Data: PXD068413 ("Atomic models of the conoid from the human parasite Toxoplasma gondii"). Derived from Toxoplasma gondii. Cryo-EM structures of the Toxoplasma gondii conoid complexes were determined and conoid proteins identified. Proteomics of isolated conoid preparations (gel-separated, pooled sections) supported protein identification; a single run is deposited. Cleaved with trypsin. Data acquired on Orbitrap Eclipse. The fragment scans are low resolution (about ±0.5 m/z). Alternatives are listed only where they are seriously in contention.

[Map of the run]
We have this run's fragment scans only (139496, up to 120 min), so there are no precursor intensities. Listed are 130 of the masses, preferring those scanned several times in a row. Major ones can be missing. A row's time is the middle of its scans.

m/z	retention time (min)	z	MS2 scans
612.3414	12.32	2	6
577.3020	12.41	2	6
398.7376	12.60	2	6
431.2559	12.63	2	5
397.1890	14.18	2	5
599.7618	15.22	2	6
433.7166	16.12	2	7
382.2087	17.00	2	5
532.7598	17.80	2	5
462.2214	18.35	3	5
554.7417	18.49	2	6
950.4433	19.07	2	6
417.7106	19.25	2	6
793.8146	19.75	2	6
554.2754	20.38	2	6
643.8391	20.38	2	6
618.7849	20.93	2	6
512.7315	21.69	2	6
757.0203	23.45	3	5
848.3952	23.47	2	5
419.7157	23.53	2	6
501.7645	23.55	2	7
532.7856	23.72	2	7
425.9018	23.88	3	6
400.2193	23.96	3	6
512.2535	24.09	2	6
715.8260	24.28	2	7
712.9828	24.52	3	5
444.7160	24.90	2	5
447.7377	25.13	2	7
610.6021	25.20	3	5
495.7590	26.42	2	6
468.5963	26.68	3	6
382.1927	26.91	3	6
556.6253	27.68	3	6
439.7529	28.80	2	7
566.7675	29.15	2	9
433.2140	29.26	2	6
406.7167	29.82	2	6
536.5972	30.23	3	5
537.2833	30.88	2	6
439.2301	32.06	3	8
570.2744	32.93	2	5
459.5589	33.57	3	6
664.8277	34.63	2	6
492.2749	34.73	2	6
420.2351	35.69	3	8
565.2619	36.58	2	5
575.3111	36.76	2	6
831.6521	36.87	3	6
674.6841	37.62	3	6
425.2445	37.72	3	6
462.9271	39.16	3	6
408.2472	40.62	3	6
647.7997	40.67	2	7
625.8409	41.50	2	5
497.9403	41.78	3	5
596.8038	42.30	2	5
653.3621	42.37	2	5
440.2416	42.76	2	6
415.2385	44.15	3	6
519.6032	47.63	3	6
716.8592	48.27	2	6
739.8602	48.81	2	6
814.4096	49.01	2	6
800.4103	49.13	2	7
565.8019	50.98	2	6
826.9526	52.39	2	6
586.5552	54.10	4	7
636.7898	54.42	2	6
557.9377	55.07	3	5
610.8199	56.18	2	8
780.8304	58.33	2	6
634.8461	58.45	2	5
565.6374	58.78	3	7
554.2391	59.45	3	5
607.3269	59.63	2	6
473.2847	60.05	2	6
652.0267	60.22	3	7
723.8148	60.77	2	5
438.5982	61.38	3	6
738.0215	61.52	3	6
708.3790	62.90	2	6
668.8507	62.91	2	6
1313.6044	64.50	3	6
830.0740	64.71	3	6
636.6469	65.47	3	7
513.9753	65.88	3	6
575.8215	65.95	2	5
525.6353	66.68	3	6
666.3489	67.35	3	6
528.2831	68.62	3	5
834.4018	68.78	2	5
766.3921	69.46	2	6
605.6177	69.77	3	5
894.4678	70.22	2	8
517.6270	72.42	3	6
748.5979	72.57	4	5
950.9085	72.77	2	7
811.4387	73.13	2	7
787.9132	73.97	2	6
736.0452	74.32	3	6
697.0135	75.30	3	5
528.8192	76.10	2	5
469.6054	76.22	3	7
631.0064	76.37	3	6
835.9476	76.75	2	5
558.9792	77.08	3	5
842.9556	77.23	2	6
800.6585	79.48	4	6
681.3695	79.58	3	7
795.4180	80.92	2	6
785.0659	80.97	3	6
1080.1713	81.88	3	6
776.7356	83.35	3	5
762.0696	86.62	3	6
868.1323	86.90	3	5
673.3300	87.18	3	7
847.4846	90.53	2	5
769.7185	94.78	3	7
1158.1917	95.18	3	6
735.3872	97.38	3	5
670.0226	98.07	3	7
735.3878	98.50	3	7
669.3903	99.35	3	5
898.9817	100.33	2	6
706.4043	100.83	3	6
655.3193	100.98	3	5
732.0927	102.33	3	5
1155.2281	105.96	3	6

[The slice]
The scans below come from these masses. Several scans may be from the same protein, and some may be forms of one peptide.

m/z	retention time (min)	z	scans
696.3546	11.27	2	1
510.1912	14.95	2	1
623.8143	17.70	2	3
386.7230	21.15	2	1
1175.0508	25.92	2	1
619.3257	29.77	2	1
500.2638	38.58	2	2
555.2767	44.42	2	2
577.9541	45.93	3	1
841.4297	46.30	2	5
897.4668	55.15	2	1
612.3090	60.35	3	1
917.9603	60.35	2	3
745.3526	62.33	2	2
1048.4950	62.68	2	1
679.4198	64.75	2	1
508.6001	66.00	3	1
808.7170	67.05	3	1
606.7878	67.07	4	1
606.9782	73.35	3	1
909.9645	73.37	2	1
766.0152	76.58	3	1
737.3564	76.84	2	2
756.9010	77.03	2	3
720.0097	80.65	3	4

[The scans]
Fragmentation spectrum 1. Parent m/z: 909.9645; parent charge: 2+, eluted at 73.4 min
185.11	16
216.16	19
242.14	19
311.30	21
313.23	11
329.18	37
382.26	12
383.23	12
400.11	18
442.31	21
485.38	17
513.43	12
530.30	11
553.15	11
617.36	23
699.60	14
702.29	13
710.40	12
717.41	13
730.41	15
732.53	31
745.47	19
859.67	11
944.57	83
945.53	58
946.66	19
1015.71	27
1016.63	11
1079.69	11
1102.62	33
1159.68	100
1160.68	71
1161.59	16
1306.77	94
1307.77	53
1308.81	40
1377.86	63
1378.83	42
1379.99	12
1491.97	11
Proposed peptide: LSQLAFGSAPDMAGVAAGR [almost certain, 99%]
Fragment assignments: y13 = 1159.68, y14 = 1306.77, y10 = 944.57, y13 isotope = 1160.68, y15 = 1377.86, y10 isotope = 945.53, y14 isotope = 1307.77, y15 isotope = 1378.83, b3 = 329.18, y12 = 1102.62, y8 = 732.53, y11 = 1015.71, b3-H2O = 311.30, b4 = 442.31, a5 = 485.38, b7-H2O = 699.60, b7 = 717.41, b5 = 513.43, y11 isotope = 1016.63, y6 = 530.30

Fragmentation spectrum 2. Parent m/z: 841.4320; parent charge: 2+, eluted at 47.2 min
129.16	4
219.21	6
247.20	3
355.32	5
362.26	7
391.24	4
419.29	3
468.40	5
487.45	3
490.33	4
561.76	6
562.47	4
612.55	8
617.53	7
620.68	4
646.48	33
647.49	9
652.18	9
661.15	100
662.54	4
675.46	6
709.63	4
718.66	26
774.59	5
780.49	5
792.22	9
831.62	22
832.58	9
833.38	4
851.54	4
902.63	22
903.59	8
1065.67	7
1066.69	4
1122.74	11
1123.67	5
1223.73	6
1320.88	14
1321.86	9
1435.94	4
Proposed peptide: VFDPTGYAGKPSLSSR [almost certain, 99%]
Fragment assignments: y13 2+ = 661.15, y6 = 646.48, y14 2+ = 718.66, y8 = 831.62, y9 = 902.63, y13 = 1320.88, y11 = 1122.74, y15 2+ = 792.22, y6 isotope = 647.49, y13-H2O 2+ = 652.18, y13 isotope = 1321.86, y12 2+ = 612.55, y9 isotope = 903.59, y10 = 1065.67, b3 = 362.26, b6 = 617.53, a2 = 219.21, y12 = 1223.73, b7 = 780.49, y11 isotope = 1123.67, y7 = 774.59, y14 = 1435.94, y14-H2O 2+ = 709.63, y10 isotope = 1066.69, b8 = 851.54, b2 = 247.20

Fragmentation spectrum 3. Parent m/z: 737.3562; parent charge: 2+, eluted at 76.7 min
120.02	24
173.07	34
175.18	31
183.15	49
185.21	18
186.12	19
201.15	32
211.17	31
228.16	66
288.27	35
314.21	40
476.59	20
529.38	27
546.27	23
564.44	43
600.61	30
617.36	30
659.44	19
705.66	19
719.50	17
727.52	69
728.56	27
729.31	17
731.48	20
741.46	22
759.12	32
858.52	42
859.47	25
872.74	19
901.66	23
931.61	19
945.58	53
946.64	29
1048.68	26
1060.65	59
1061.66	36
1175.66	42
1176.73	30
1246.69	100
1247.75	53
Proposed peptide: LNADDSMYYILR [almost certain, 99%]
Fragment assignments: y10 = 1246.69, y5 = 727.52, b2 = 228.16, y8 = 1060.65, y10 isotope = 1247.75, y7 = 945.58, y4 = 564.44, y6 = 858.52, y9 = 1175.66, y8 isotope = 1061.66, y2 = 288.27, y1 = 175.18, b2-NH3 = 211.17, y9 isotope = 1176.73, y7 isotope = 946.64, b5 = 529.38, y6 isotope = 859.47

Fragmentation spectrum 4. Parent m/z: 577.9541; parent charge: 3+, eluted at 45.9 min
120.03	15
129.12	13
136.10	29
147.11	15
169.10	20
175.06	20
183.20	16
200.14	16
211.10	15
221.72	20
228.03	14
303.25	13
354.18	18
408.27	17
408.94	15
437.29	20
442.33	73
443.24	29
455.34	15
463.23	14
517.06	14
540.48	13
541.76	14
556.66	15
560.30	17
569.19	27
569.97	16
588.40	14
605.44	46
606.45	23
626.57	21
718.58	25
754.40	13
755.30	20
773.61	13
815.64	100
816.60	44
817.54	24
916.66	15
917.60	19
Proposed peptide: GSTGC(+57.02)PAGQTPLYPAVR [almost certain, 99%]
Fragment assignments: y7 = 815.64, y4 = 442.33, y5 = 605.44, y7 isotope = 816.60, immonium Y = 136.10, y4 isotope = 443.24, y6 = 718.58, y5 isotope = 606.45, y1 = 175.06, y4 2+ = 221.72, b10 = 917.60, b6 = 560.30, y8 = 916.66, b9 2+ = 408.94, y5-NH3 = 588.40, b5 = 463.23, b4 = 303.25

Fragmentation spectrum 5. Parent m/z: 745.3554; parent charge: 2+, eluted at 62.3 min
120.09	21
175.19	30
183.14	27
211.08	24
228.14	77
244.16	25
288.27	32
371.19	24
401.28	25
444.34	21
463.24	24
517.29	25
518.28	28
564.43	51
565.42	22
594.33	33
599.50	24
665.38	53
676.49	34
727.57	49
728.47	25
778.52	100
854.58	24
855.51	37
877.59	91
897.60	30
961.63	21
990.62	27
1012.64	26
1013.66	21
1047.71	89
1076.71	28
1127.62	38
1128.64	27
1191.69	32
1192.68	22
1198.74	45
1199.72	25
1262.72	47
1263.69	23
Compared with scan 3, this peptide measures about 16.00 Da heavier. Recurring here: that scan's b2, y1, y2, y4 and y5. Moved by the same mass: that scan's y7 to 961.63, y8 to 1076.71, y9 to 1191.69, y10 to 1262.72.
Proposed peptide: LNADDSM(+15.99)YYILR [almost certain, 99%]
Fragment assignments: b2 = 228.14, y4 = 564.43, y5 = 727.57, y10 = 1262.72, y2 = 288.27, y9 = 1191.69, y1 = 175.19, y8 = 1076.71, y5 isotope = 728.47, y3 = 401.28, b2-NH3 = 211.08, y10 isotope = 1263.69, y9 isotope = 1192.68, y4 isotope = 565.42, y7 = 961.63

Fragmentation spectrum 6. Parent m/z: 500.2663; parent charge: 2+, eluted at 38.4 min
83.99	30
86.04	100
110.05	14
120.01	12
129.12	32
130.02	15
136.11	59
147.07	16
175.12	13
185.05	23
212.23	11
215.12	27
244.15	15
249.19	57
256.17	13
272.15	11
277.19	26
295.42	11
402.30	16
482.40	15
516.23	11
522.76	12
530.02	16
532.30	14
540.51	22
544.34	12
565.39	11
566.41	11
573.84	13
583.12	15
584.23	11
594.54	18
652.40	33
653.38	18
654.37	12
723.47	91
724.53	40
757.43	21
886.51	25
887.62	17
Proposed peptide: LYASYLGGR [almost certain, 99%]
Fragment assignments: y7 = 723.47, immonium Y = 136.11, a2 = 249.19, y7 isotope = 724.53, y6 = 652.40, y2-NH3 = 215.12, b2 = 277.19, y8 = 886.51, y6 isotope = 653.38, y8 isotope = 887.62, y4 = 402.30, y1 = 175.12, y5 = 565.39, y3-NH3 = 272.15

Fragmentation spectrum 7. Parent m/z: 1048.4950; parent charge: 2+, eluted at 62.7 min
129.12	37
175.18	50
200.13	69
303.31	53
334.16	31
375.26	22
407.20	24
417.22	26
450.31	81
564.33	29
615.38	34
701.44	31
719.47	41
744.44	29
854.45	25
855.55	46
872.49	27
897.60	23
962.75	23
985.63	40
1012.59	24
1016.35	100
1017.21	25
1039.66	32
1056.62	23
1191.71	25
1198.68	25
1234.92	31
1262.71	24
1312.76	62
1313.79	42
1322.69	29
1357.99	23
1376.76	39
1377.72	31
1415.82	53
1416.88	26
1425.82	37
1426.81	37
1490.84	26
Proposed peptide: AQYDKLNADDSM(+15.99)YYILR isolated at M+1 [highly likely, 90%]
Fragment assignments: b2 = 200.13, y1 = 175.18, b6 = 719.47, y11 = 1376.76, b6-H2O = 701.44, y11 isotope = 1377.72, y4 = 564.33, y9 = 1191.71, y16 2+ = 1012.59, y10 = 1262.71

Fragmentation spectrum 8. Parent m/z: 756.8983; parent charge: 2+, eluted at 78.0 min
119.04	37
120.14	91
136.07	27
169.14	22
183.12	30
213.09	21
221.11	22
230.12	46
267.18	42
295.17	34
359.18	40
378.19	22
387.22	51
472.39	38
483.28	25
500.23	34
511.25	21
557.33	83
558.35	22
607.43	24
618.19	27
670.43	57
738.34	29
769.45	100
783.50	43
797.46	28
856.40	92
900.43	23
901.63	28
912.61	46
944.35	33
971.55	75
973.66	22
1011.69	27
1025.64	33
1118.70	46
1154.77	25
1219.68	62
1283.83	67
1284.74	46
Proposed peptide: TQEELELLGLPRD [almost certain, 99%]
Fragment assignments: y5 = 557.33, y11 = 1283.83, y6 = 670.43, y3 = 387.22, y11 isotope = 1284.74, y8 = 912.61, b2 = 230.12, y7 = 783.50, b3 = 359.18, y4 = 500.23, y9 = 1025.64, y4-NH3 = 483.28, y10 = 1154.77, y5 isotope = 558.35, b2-NH3 = 213.09

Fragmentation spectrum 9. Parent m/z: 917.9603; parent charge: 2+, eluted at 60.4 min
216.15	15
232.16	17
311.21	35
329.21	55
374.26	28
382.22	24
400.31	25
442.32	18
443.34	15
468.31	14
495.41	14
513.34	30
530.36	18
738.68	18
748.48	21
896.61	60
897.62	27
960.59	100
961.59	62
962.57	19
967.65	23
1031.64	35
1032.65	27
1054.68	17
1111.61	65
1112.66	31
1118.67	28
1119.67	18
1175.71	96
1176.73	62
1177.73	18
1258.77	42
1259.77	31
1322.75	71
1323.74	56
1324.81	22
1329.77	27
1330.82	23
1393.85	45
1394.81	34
Against scan 1, the neutral mass is about 15.99 Da heavier. Shared peaks include that scan's b3, b4, b5 and y6. Moved by the same mass: that scan's y8 to 748.48, y10 to 960.59, y11 to 1031.64, y12 to 1118.67, y13 to 1175.71.
Proposed peptide: LSQLAFGSAPDM(+15.99)AGVAAGR [almost certain, 99%]
Fragment assignments: y10 = 960.59, y13 = 1175.71, y14 = 1322.75, y10 isotope = 961.59, y13 isotope = 1176.73, y14 isotope = 1323.74, b3 = 329.21, y15 = 1393.85, b3-H2O = 311.21, y11 = 1031.64, y15 isotope = 1394.81, b5 = 513.34, y12 = 1118.67, y4 = 374.26, y11 isotope = 1032.65, y8 = 748.48, y6 = 530.36, y12 isotope = 1119.67, b4 = 442.32, y2 = 232.16, b5-H2O = 495.41

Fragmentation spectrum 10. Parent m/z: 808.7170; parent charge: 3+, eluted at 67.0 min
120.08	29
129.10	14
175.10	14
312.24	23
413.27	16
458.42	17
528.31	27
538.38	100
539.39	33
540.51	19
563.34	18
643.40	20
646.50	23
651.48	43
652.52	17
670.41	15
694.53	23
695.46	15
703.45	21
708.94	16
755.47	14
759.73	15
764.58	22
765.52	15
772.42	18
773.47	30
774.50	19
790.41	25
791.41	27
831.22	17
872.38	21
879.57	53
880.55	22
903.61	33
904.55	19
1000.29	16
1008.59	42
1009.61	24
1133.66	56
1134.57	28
Proposed peptide: KNTC(+57.02)AQSIDDPWEDIIPEHR [almost certain, 99%]
Fragment assignments: y4 = 538.38, b10 = 1133.66, y7 = 879.57, y5 = 651.48, y8 = 1008.59, y4 isotope = 539.39, b8 = 903.61, b13 2+ = 773.47, b10 isotope = 1134.57, b7 = 790.41, y8 isotope = 1009.61, y10 2+ = 646.50, y17 3+ = 694.53, y2 = 312.24, y6 = 764.58, y7 isotope = 880.55, b6 = 703.45, b8 isotope = 904.55, b7-H2O = 772.42, y5 isotope = 652.52, b14 2+ = 831.22, b12 2+ = 708.94, y1 = 175.10

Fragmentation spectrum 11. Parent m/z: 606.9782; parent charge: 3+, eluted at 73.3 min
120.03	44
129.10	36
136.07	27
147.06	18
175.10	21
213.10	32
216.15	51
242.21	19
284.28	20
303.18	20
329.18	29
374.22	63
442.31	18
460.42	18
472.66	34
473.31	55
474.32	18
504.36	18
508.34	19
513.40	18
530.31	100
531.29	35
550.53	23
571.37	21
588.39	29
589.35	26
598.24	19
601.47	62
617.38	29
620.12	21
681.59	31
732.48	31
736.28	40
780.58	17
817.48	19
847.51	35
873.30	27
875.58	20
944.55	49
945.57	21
The same neutral mass as scan 1, at another charge and at about the same time. Shared peaks include scan 1's b3, b4, b5, y6, y8 and y10.
Proposed peptide: LSQLAFGSAPDMAGVAAGR [almost certain, 99%]
Fragment assignments: y6 = 530.31, y4 = 374.22, y7 = 601.47, y5 = 473.31, y10 = 944.55, immonium F = 120.03, y9 = 847.51, y6 isotope = 531.29, y10 2+ = 472.66, y8 = 732.48, b3 = 329.18, y10 isotope = 945.57, y13-H2O 2+ = 571.37, y1 = 175.10, y3 = 303.18, b9 = 875.58, y11 2+ = 508.34, b4 = 442.31, b5 = 513.40, y5 isotope = 474.32

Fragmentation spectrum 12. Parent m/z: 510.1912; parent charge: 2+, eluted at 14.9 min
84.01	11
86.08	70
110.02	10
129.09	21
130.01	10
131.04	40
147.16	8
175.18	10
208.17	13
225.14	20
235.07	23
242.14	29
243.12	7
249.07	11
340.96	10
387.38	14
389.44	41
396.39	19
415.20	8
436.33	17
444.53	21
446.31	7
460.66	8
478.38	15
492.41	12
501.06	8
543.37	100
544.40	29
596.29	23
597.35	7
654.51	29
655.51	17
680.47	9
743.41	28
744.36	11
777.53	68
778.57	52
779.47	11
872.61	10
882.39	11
Proposed peptide: M(+15.99)EFC(+57.02)TC(+57.02)R [highly likely, 90%]
Fragment assignments: y5 = 743.41, y4 = 596.29, a3 = 396.39, y3 = 436.33, y5 isotope = 744.36, a2 = 249.07, y6 = 872.61, y1 = 175.18, y4 isotope = 597.35

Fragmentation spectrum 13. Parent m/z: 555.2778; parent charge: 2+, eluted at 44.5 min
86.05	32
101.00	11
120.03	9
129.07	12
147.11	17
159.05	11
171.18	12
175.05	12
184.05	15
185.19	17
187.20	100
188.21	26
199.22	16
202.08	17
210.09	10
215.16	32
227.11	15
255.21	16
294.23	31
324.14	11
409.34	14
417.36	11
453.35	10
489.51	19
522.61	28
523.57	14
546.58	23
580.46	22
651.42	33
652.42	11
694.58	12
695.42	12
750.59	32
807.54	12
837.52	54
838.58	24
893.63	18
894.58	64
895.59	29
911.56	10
Proposed peptide: GGSASVELDFK [almost certain, 99%]
Fragment assignments: y7 = 837.52, y5 = 651.42, immonium L/I = 86.05, y6 = 750.59, y2 = 294.23, y4 = 522.61, y7 isotope = 838.58, p-H2O 2+ = 546.58, b3 = 202.08, y1 = 147.11, b4-H2O = 255.21, b3-H2O = 184.05, y3 = 409.34, y1-H2O = 129.07, y5 isotope = 652.42, immonium F = 120.03

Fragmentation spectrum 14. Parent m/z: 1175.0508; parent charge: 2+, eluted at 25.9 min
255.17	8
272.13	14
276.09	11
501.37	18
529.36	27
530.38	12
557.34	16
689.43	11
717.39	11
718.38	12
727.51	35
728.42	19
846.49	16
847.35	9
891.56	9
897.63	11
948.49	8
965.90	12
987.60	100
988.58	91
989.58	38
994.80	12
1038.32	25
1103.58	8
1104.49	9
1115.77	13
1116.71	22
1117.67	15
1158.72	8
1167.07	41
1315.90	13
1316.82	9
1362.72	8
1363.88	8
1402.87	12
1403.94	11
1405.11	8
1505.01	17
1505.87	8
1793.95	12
Proposed peptide: FQSGHC(+57.02)ETSSLKPYPETQPR [almost certain, 99%]
Fragment assignments: y8 = 987.60, y6 = 727.51, a5 = 529.36, y6 isotope = 728.42, y4 = 501.37, b7 = 846.49, b5 = 557.34, y2 = 272.13, y11 = 1315.90, y9 = 1115.77, y12 = 1402.87, y16 2+ = 965.90, y12 isotope = 1403.94, b6 = 717.39, a6 = 689.43, b2 = 276.09, b10-NH3 = 1104.49, y11 isotope = 1316.82, b7 isotope = 847.35, b10-H2O = 1103.58, y2-NH3 = 255.17, b12 = 1362.72, b12 isotope = 1363.88

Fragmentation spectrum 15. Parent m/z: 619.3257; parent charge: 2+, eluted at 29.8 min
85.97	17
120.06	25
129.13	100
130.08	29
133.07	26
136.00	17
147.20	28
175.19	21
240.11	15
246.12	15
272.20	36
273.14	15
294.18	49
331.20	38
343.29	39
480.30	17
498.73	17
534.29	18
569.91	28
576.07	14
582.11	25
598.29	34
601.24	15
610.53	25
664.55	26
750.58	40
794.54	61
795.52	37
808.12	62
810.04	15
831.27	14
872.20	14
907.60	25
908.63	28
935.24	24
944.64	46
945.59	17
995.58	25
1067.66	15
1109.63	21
Relative to scan 13, this peptide measures about 128.10 Da heavier. The peaks in common include scan 13's y1, y2 and y6.
Proposed peptide: KGGSASVELDFK [almost certain, 99%]
Fragment assignments: y1-H2O = 129.13, y2 = 294.18, b10 = 944.64, y6 = 750.58, y8 = 908.63, y1 = 147.20, immonium F = 120.06, p-H2O 2+ = 610.53, y9 = 995.58, y11 = 1109.63, y9 2+ = 498.73, b10 isotope = 945.59, immonium L/I = 85.97

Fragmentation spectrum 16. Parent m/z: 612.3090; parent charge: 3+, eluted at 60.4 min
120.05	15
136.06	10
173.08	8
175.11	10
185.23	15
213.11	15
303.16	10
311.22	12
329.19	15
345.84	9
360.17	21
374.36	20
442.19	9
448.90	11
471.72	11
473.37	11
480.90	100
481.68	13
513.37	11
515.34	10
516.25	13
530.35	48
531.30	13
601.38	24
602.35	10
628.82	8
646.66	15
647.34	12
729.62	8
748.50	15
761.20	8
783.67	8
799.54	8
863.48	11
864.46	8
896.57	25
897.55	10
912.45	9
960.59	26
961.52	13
Same neutral mass as scan 9, in a different charge state and at about the same time. The peaks in common include that scan's b3, b4, b5, y4, y6, y8 and y10.
Proposed peptide: LSQLAFGSAPDM(+15.99)AGVAAGR [almost certain, 99%]
Fragment assignments: y10 2+ = 480.90, y6 = 530.35, y10 = 960.59, y7 = 601.38, y4 = 374.36, y8 = 748.50, b3 = 329.19, immonium F = 120.05, y11 2+ = 516.25, y10 isotope = 961.52, y6 isotope = 531.30, b3-H2O = 311.22, b5 = 513.37, y5 = 473.37, y9 = 863.48, y7 isotope = 602.35, y1 = 175.11, y3 = 303.16, b4 = 442.19, a2 = 173.08

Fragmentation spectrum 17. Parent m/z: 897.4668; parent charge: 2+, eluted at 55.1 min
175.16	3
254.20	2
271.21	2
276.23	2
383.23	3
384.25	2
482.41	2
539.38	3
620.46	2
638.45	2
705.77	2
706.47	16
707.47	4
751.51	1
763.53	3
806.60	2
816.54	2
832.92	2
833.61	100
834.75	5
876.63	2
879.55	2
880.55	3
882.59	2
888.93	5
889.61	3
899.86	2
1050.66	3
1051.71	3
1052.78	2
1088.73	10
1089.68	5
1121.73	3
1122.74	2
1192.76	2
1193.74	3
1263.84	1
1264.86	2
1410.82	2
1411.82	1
Proposed peptide: NRLPPLANPDGPFETR [highly likely, 90%]
Fragment assignments: y6 = 706.47, b10 = 1088.73, b10 isotope = 1089.68, y6 isotope = 707.47, y1 = 175.16, y2 = 276.23, y13 = 1410.82, b8 = 876.63, b2 = 271.21, b2-NH3 = 254.20, y13 isotope = 1411.82

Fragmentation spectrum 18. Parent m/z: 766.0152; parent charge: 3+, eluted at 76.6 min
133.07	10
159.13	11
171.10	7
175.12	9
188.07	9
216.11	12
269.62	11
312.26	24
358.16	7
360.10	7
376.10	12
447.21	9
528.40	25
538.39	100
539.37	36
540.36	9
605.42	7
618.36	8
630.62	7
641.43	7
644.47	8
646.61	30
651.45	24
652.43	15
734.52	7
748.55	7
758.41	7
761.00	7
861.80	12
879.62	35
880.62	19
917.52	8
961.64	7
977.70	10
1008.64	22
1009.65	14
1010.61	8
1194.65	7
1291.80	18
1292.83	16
Against scan 10, the neutral mass is about 128.11 Da lighter. Shared peaks include that scan's y1, y2, y4, y5, y7, y8 and y10 2+.
Proposed peptide: NTC(+57.02)AQSIDDPWEDIIPEHR [almost certain, 99%]
Fragment assignments: y4 = 538.39, y4 isotope = 539.37, y7 = 879.62, y10 2+ = 646.61, y2 = 312.26, y5 = 651.45, y8 = 1008.64, y7 isotope = 880.62, y10 = 1291.80, y10 isotope = 1292.83, y8 isotope = 1009.65, b3 = 376.10, b2 = 216.11, y14 2+ = 861.80, immonium W = 159.13, y4 2+ = 269.62, b4 = 447.21, a2 = 188.07, y1 = 175.12, b6-H2O = 644.47, b3-H2O = 358.16, y16 3+ = 641.43, y9 = 1194.65

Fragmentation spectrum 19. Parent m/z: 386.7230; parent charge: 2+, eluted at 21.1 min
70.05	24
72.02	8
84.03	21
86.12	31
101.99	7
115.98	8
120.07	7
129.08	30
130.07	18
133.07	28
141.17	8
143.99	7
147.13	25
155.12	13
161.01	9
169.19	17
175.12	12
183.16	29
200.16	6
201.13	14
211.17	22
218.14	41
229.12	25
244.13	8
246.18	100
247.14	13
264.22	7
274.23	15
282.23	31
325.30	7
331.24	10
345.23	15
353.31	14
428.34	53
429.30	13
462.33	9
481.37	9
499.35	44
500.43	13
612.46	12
Proposed peptide: none found

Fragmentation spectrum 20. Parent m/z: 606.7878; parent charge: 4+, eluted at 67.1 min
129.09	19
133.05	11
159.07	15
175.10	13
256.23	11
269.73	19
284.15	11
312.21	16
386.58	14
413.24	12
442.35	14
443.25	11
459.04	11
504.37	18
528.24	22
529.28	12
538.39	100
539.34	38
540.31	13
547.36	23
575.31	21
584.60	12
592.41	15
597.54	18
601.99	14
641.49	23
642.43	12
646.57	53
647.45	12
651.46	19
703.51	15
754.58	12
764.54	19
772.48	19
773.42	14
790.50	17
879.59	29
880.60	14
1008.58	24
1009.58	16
The same neutral mass as scan 10, in a different charge state and at about the same time. Recurring here: that scan's y1, y2, y4, y5, y6, y7, y8 and y10 2+.
Proposed peptide: KNTC(+57.02)AQSIDDPWEDIIPEHR [almost certain, 99%]
Fragment assignments: y4 = 538.39, y10 2+ = 646.57, y4 isotope = 539.34, y7 = 879.59, y8 = 1008.58, a5 = 547.36, b5 = 575.31, y4 2+ = 269.73, y6 = 764.54, b7-H2O = 772.48, y5 = 651.46, b4 = 504.37, b7 = 790.50, y8 isotope = 1009.58, y2 = 312.21, immonium W = 159.07, b6 = 703.51, y7 isotope = 880.60, y1 = 175.10

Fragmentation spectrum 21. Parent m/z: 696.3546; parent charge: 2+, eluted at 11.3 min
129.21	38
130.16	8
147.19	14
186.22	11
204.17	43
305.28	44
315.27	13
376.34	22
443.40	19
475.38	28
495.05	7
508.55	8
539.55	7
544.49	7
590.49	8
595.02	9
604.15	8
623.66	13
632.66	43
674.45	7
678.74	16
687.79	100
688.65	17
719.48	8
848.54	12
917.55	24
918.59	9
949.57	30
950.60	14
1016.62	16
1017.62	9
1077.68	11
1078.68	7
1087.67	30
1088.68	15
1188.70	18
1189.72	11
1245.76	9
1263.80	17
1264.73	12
Proposed peptide: KGEKTEEDVATGK [almost certain, 99%]
Fragment assignments: p-H2O 2+ = 687.79, y3 = 305.28, y12 2+ = 632.66, y2 = 204.17, y1-H2O = 129.21, b10 = 1087.67, y9 = 949.57, y5 = 475.38, b8 = 917.55, y4 = 376.34, b4 = 443.40, b11 = 1188.70, y12 = 1263.80, b9 = 1016.62, b10 isotope = 1088.68, y1 = 147.19, y9 isotope = 950.60, b3 = 315.27, b12 2+ or y12-H2O 2+ = 623.66, y12 isotope = 1264.73, y8 = 848.54, y10 = 1077.68, b2 = 186.22, b8 isotope = 918.59, b11 2+ or y11-H2O 2+ = 595.02, b12 = 1245.76, b9 isotope = 1017.62, y11 2+ = 604.15, y6 = 590.49, y7 = 719.48, b5 = 544.49, y10 2+ = 539.55, y10 isotope = 1078.68

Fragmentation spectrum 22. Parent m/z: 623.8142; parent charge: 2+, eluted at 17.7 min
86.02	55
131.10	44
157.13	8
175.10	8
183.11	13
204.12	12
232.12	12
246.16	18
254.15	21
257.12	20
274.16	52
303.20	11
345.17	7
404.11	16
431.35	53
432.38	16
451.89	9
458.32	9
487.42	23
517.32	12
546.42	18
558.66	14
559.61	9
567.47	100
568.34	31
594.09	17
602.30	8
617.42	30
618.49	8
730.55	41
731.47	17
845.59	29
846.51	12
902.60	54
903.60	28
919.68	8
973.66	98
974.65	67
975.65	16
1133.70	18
Proposed peptide: IC(+57.02)AGDLADQRK [almost certain, 99%]
Fragment assignments: y10 2+ = 567.47, y9 = 973.66, y9 isotope = 974.65, y8 = 902.60, y3 = 431.35, b2 = 274.16, y6 = 730.55, y5 = 617.42, y7 = 845.59, y8 isotope = 903.60, y9 2+ = 487.42, y10 = 1133.70, a2 = 246.16, y4 = 546.42, y6 isotope = 731.47, y3 isotope = 432.38, y7 isotope = 846.51, b5 = 517.32, y2 = 303.20, y8 2+ = 451.89, y5 isotope = 618.49, b3 = 345.17

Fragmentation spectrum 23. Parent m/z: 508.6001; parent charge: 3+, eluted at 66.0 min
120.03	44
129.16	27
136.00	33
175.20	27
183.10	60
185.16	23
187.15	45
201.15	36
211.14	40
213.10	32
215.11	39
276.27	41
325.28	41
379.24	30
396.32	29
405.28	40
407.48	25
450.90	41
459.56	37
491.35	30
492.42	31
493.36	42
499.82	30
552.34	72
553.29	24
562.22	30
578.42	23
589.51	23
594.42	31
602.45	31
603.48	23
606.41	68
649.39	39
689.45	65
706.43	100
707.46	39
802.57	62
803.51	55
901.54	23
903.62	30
Relative to scan 17, the neutral mass is about 270.14 Da lighter. Shared peaks include that scan's y1, y2 and y6. Shifted by that mass: that scan's b8 to 606.41 (b6 here).
Proposed peptide: LPPLANPDGPFETR [almost certain, 99%]
Fragment assignments: y6 = 706.43, y4 = 552.34, b6 = 606.41, immonium F = 120.03, y2 = 276.27, y5 2+ = 325.28, b2 = 211.14, y3 = 405.28, y6 isotope = 707.46, y5 = 649.39, b5 = 492.42, y1 = 175.20, y4 isotope = 553.29, a6 = 578.42, y8-NH3 = 901.54

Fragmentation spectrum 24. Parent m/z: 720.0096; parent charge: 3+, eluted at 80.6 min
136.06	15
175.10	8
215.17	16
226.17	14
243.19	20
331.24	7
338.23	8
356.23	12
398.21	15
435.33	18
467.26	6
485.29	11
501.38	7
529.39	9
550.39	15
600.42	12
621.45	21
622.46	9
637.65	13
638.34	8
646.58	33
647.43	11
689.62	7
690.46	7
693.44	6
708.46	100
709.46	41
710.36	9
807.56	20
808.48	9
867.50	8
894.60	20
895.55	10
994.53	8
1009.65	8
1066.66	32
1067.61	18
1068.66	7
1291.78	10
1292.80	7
Proposed peptide: ELLYC(+57.02)TSPQGDSVSADFLR [almost certain, 99%]
Fragment assignments: y6 = 708.46, y6 isotope = 709.46, y12 2+ = 646.58, y10 = 1066.66, y5 = 621.45, b2 = 243.19, y8 = 894.60, y7 = 807.56, y3 = 435.33, y10 isotope = 1067.61, a2 = 215.17, immonium Y = 136.06, y4 = 550.39, b2-NH3 = 226.17, y12-H2O 2+ = 637.65, b3 = 356.23, y8 isotope = 895.55, y12 = 1291.78, y5 isotope = 622.46, y7 isotope = 808.48, b7 = 867.50, y1 = 175.10, b3-H2O = 338.23, y9 = 1009.65, b4-H2O = 501.38, y12 isotope = 1292.80

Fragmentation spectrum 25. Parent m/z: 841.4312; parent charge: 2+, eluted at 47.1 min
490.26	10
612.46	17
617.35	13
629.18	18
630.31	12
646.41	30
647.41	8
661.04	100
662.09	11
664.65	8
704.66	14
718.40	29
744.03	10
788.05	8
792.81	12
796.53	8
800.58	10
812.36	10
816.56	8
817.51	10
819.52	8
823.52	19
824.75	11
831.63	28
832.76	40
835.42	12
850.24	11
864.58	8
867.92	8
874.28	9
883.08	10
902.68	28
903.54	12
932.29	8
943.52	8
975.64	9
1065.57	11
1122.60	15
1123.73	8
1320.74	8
Same precursor as scan 2 and at about the same time. The peaks in common include that scan's y8, y9, y10, y11, y12 2+, y13, y13 2+ and y14 2+.
Proposed peptide: VFDPTGYAGKPSLSSR [almost certain, 99%]
Fragment assignments: y13 2+ = 661.04, p-H2O 2+ = 832.76, y6 = 646.41, y14 2+ = 718.40, y9 = 902.68, y8 = 831.63, y12 2+ = 612.46, y11 = 1122.60, b6 = 617.35, y9 isotope = 903.54, y10 = 1065.57, y6 isotope = 647.41, y11 isotope = 1123.73, y13 = 1320.74

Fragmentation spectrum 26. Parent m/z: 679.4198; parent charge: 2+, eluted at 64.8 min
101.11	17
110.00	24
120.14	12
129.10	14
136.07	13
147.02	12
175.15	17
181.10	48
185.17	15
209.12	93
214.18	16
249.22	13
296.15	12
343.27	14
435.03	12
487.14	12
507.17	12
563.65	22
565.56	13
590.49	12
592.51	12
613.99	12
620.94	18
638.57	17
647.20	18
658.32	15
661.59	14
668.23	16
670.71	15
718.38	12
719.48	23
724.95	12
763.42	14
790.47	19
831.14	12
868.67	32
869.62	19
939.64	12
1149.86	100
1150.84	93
Proposed peptide: HAPIAPLLVTGLR [almost certain, 99%]
Fragment assignments: y11 = 1149.86, b2 = 209.12, a2 = 181.10, y8 = 868.67, y8 isotope = 869.62, y1 = 175.15, p-H2O 2+ = 670.71, y6 = 658.32, y9 = 939.64, b12 2+ = 592.51, y8 2+ = 435.03

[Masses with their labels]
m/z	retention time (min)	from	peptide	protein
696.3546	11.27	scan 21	KGEKTEEDVATGK	Uncharacterized protein (S8FBH9)
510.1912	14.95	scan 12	M(+15.99)EFC(+57.02)TC(+57.02)R	Uncharacterized protein (S8FBH9)
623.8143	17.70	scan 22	IC(+57.02)AGDLADQRK	Uncharacterized protein (S8FBH9)
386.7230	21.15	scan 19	unassigned	-
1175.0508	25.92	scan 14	FQSGHC(+57.02)ETSSLKPYPETQPR	Uncharacterized protein (S8FBH9)
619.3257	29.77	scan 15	KGGSASVELDFK	Uncharacterized protein (S8FBH9)
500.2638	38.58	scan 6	LYASYLGGR	Protein-serine/threonine kinase (S8EUE1)
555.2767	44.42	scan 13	GGSASVELDFK	Uncharacterized protein (S8FBH9)
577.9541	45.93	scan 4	GSTGC(+57.02)PAGQTPLYPAVR	Uncharacterized protein (S8FBH9)
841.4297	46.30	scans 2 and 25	VFDPTGYAGKPSLSSR	Uncharacterized protein (S8FBH9)
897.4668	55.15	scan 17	NRLPPLANPDGPFETR	Uncharacterized protein (S8FBH9)
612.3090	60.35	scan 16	LSQLAFGSAPDM(+15.99)AGVAAGR	Uncharacterized protein (S8FBH9)
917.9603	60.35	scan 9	LSQLAFGSAPDM(+15.99)AGVAAGR	Uncharacterized protein (S8FBH9)
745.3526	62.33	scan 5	LNADDSM(+15.99)YYILR	Uncharacterized protein (S8FBH9)
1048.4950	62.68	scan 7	AQYDKLNADDSM(+15.99)YYILR isolated at M+1	Uncharacterized protein (S8FBH9)
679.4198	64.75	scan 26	HAPIAPLLVTGLR	Protein-serine/threonine kinase (S8EUE1)
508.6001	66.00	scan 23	LPPLANPDGPFETR	Uncharacterized protein (S8FBH9)
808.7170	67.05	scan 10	KNTC(+57.02)AQSIDDPWEDIIPEHR	Uncharacterized protein (S8FBH9)
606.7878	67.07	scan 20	KNTC(+57.02)AQSIDDPWEDIIPEHR	Uncharacterized protein (S8FBH9)
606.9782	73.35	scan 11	LSQLAFGSAPDMAGVAAGR	Uncharacterized protein (S8FBH9)
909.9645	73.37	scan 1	LSQLAFGSAPDMAGVAAGR	Uncharacterized protein (S8FBH9)
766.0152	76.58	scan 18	NTC(+57.02)AQSIDDPWEDIIPEHR	Uncharacterized protein (S8FBH9)
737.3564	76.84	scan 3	LNADDSMYYILR	Uncharacterized protein (S8FBH9)
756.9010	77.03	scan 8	TQEELELLGLPRD	Protein-serine/threonine kinase (S8EUE1)
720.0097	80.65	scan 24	ELLYC(+57.02)TSPQGDSVSADFLR	Uncharacterized protein (S8FBH9)

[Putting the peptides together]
- Scans 1, 2, 3, 4, 5, 7, 9, 10, 11, 12, 13, 14, 15, 16, 17, 18, 20, 21, 22, 23, 24 and 25: 16 peptides of Uncharacterized protein (TGME49_286600, S8FBH9). These scans cover residues 21-56, 60-78, 102-137, 146-156, 169-187, 236-251, 271-283, 292-311 and 317-333 of its 388 residues.
- Scans 6, 8 and 26: 3 peptides of Protein-serine/threonine kinase (TGME49_219682, S8EUE1). These scans cover residues 310-322, 693-701 and 746-758 of its 758 residues.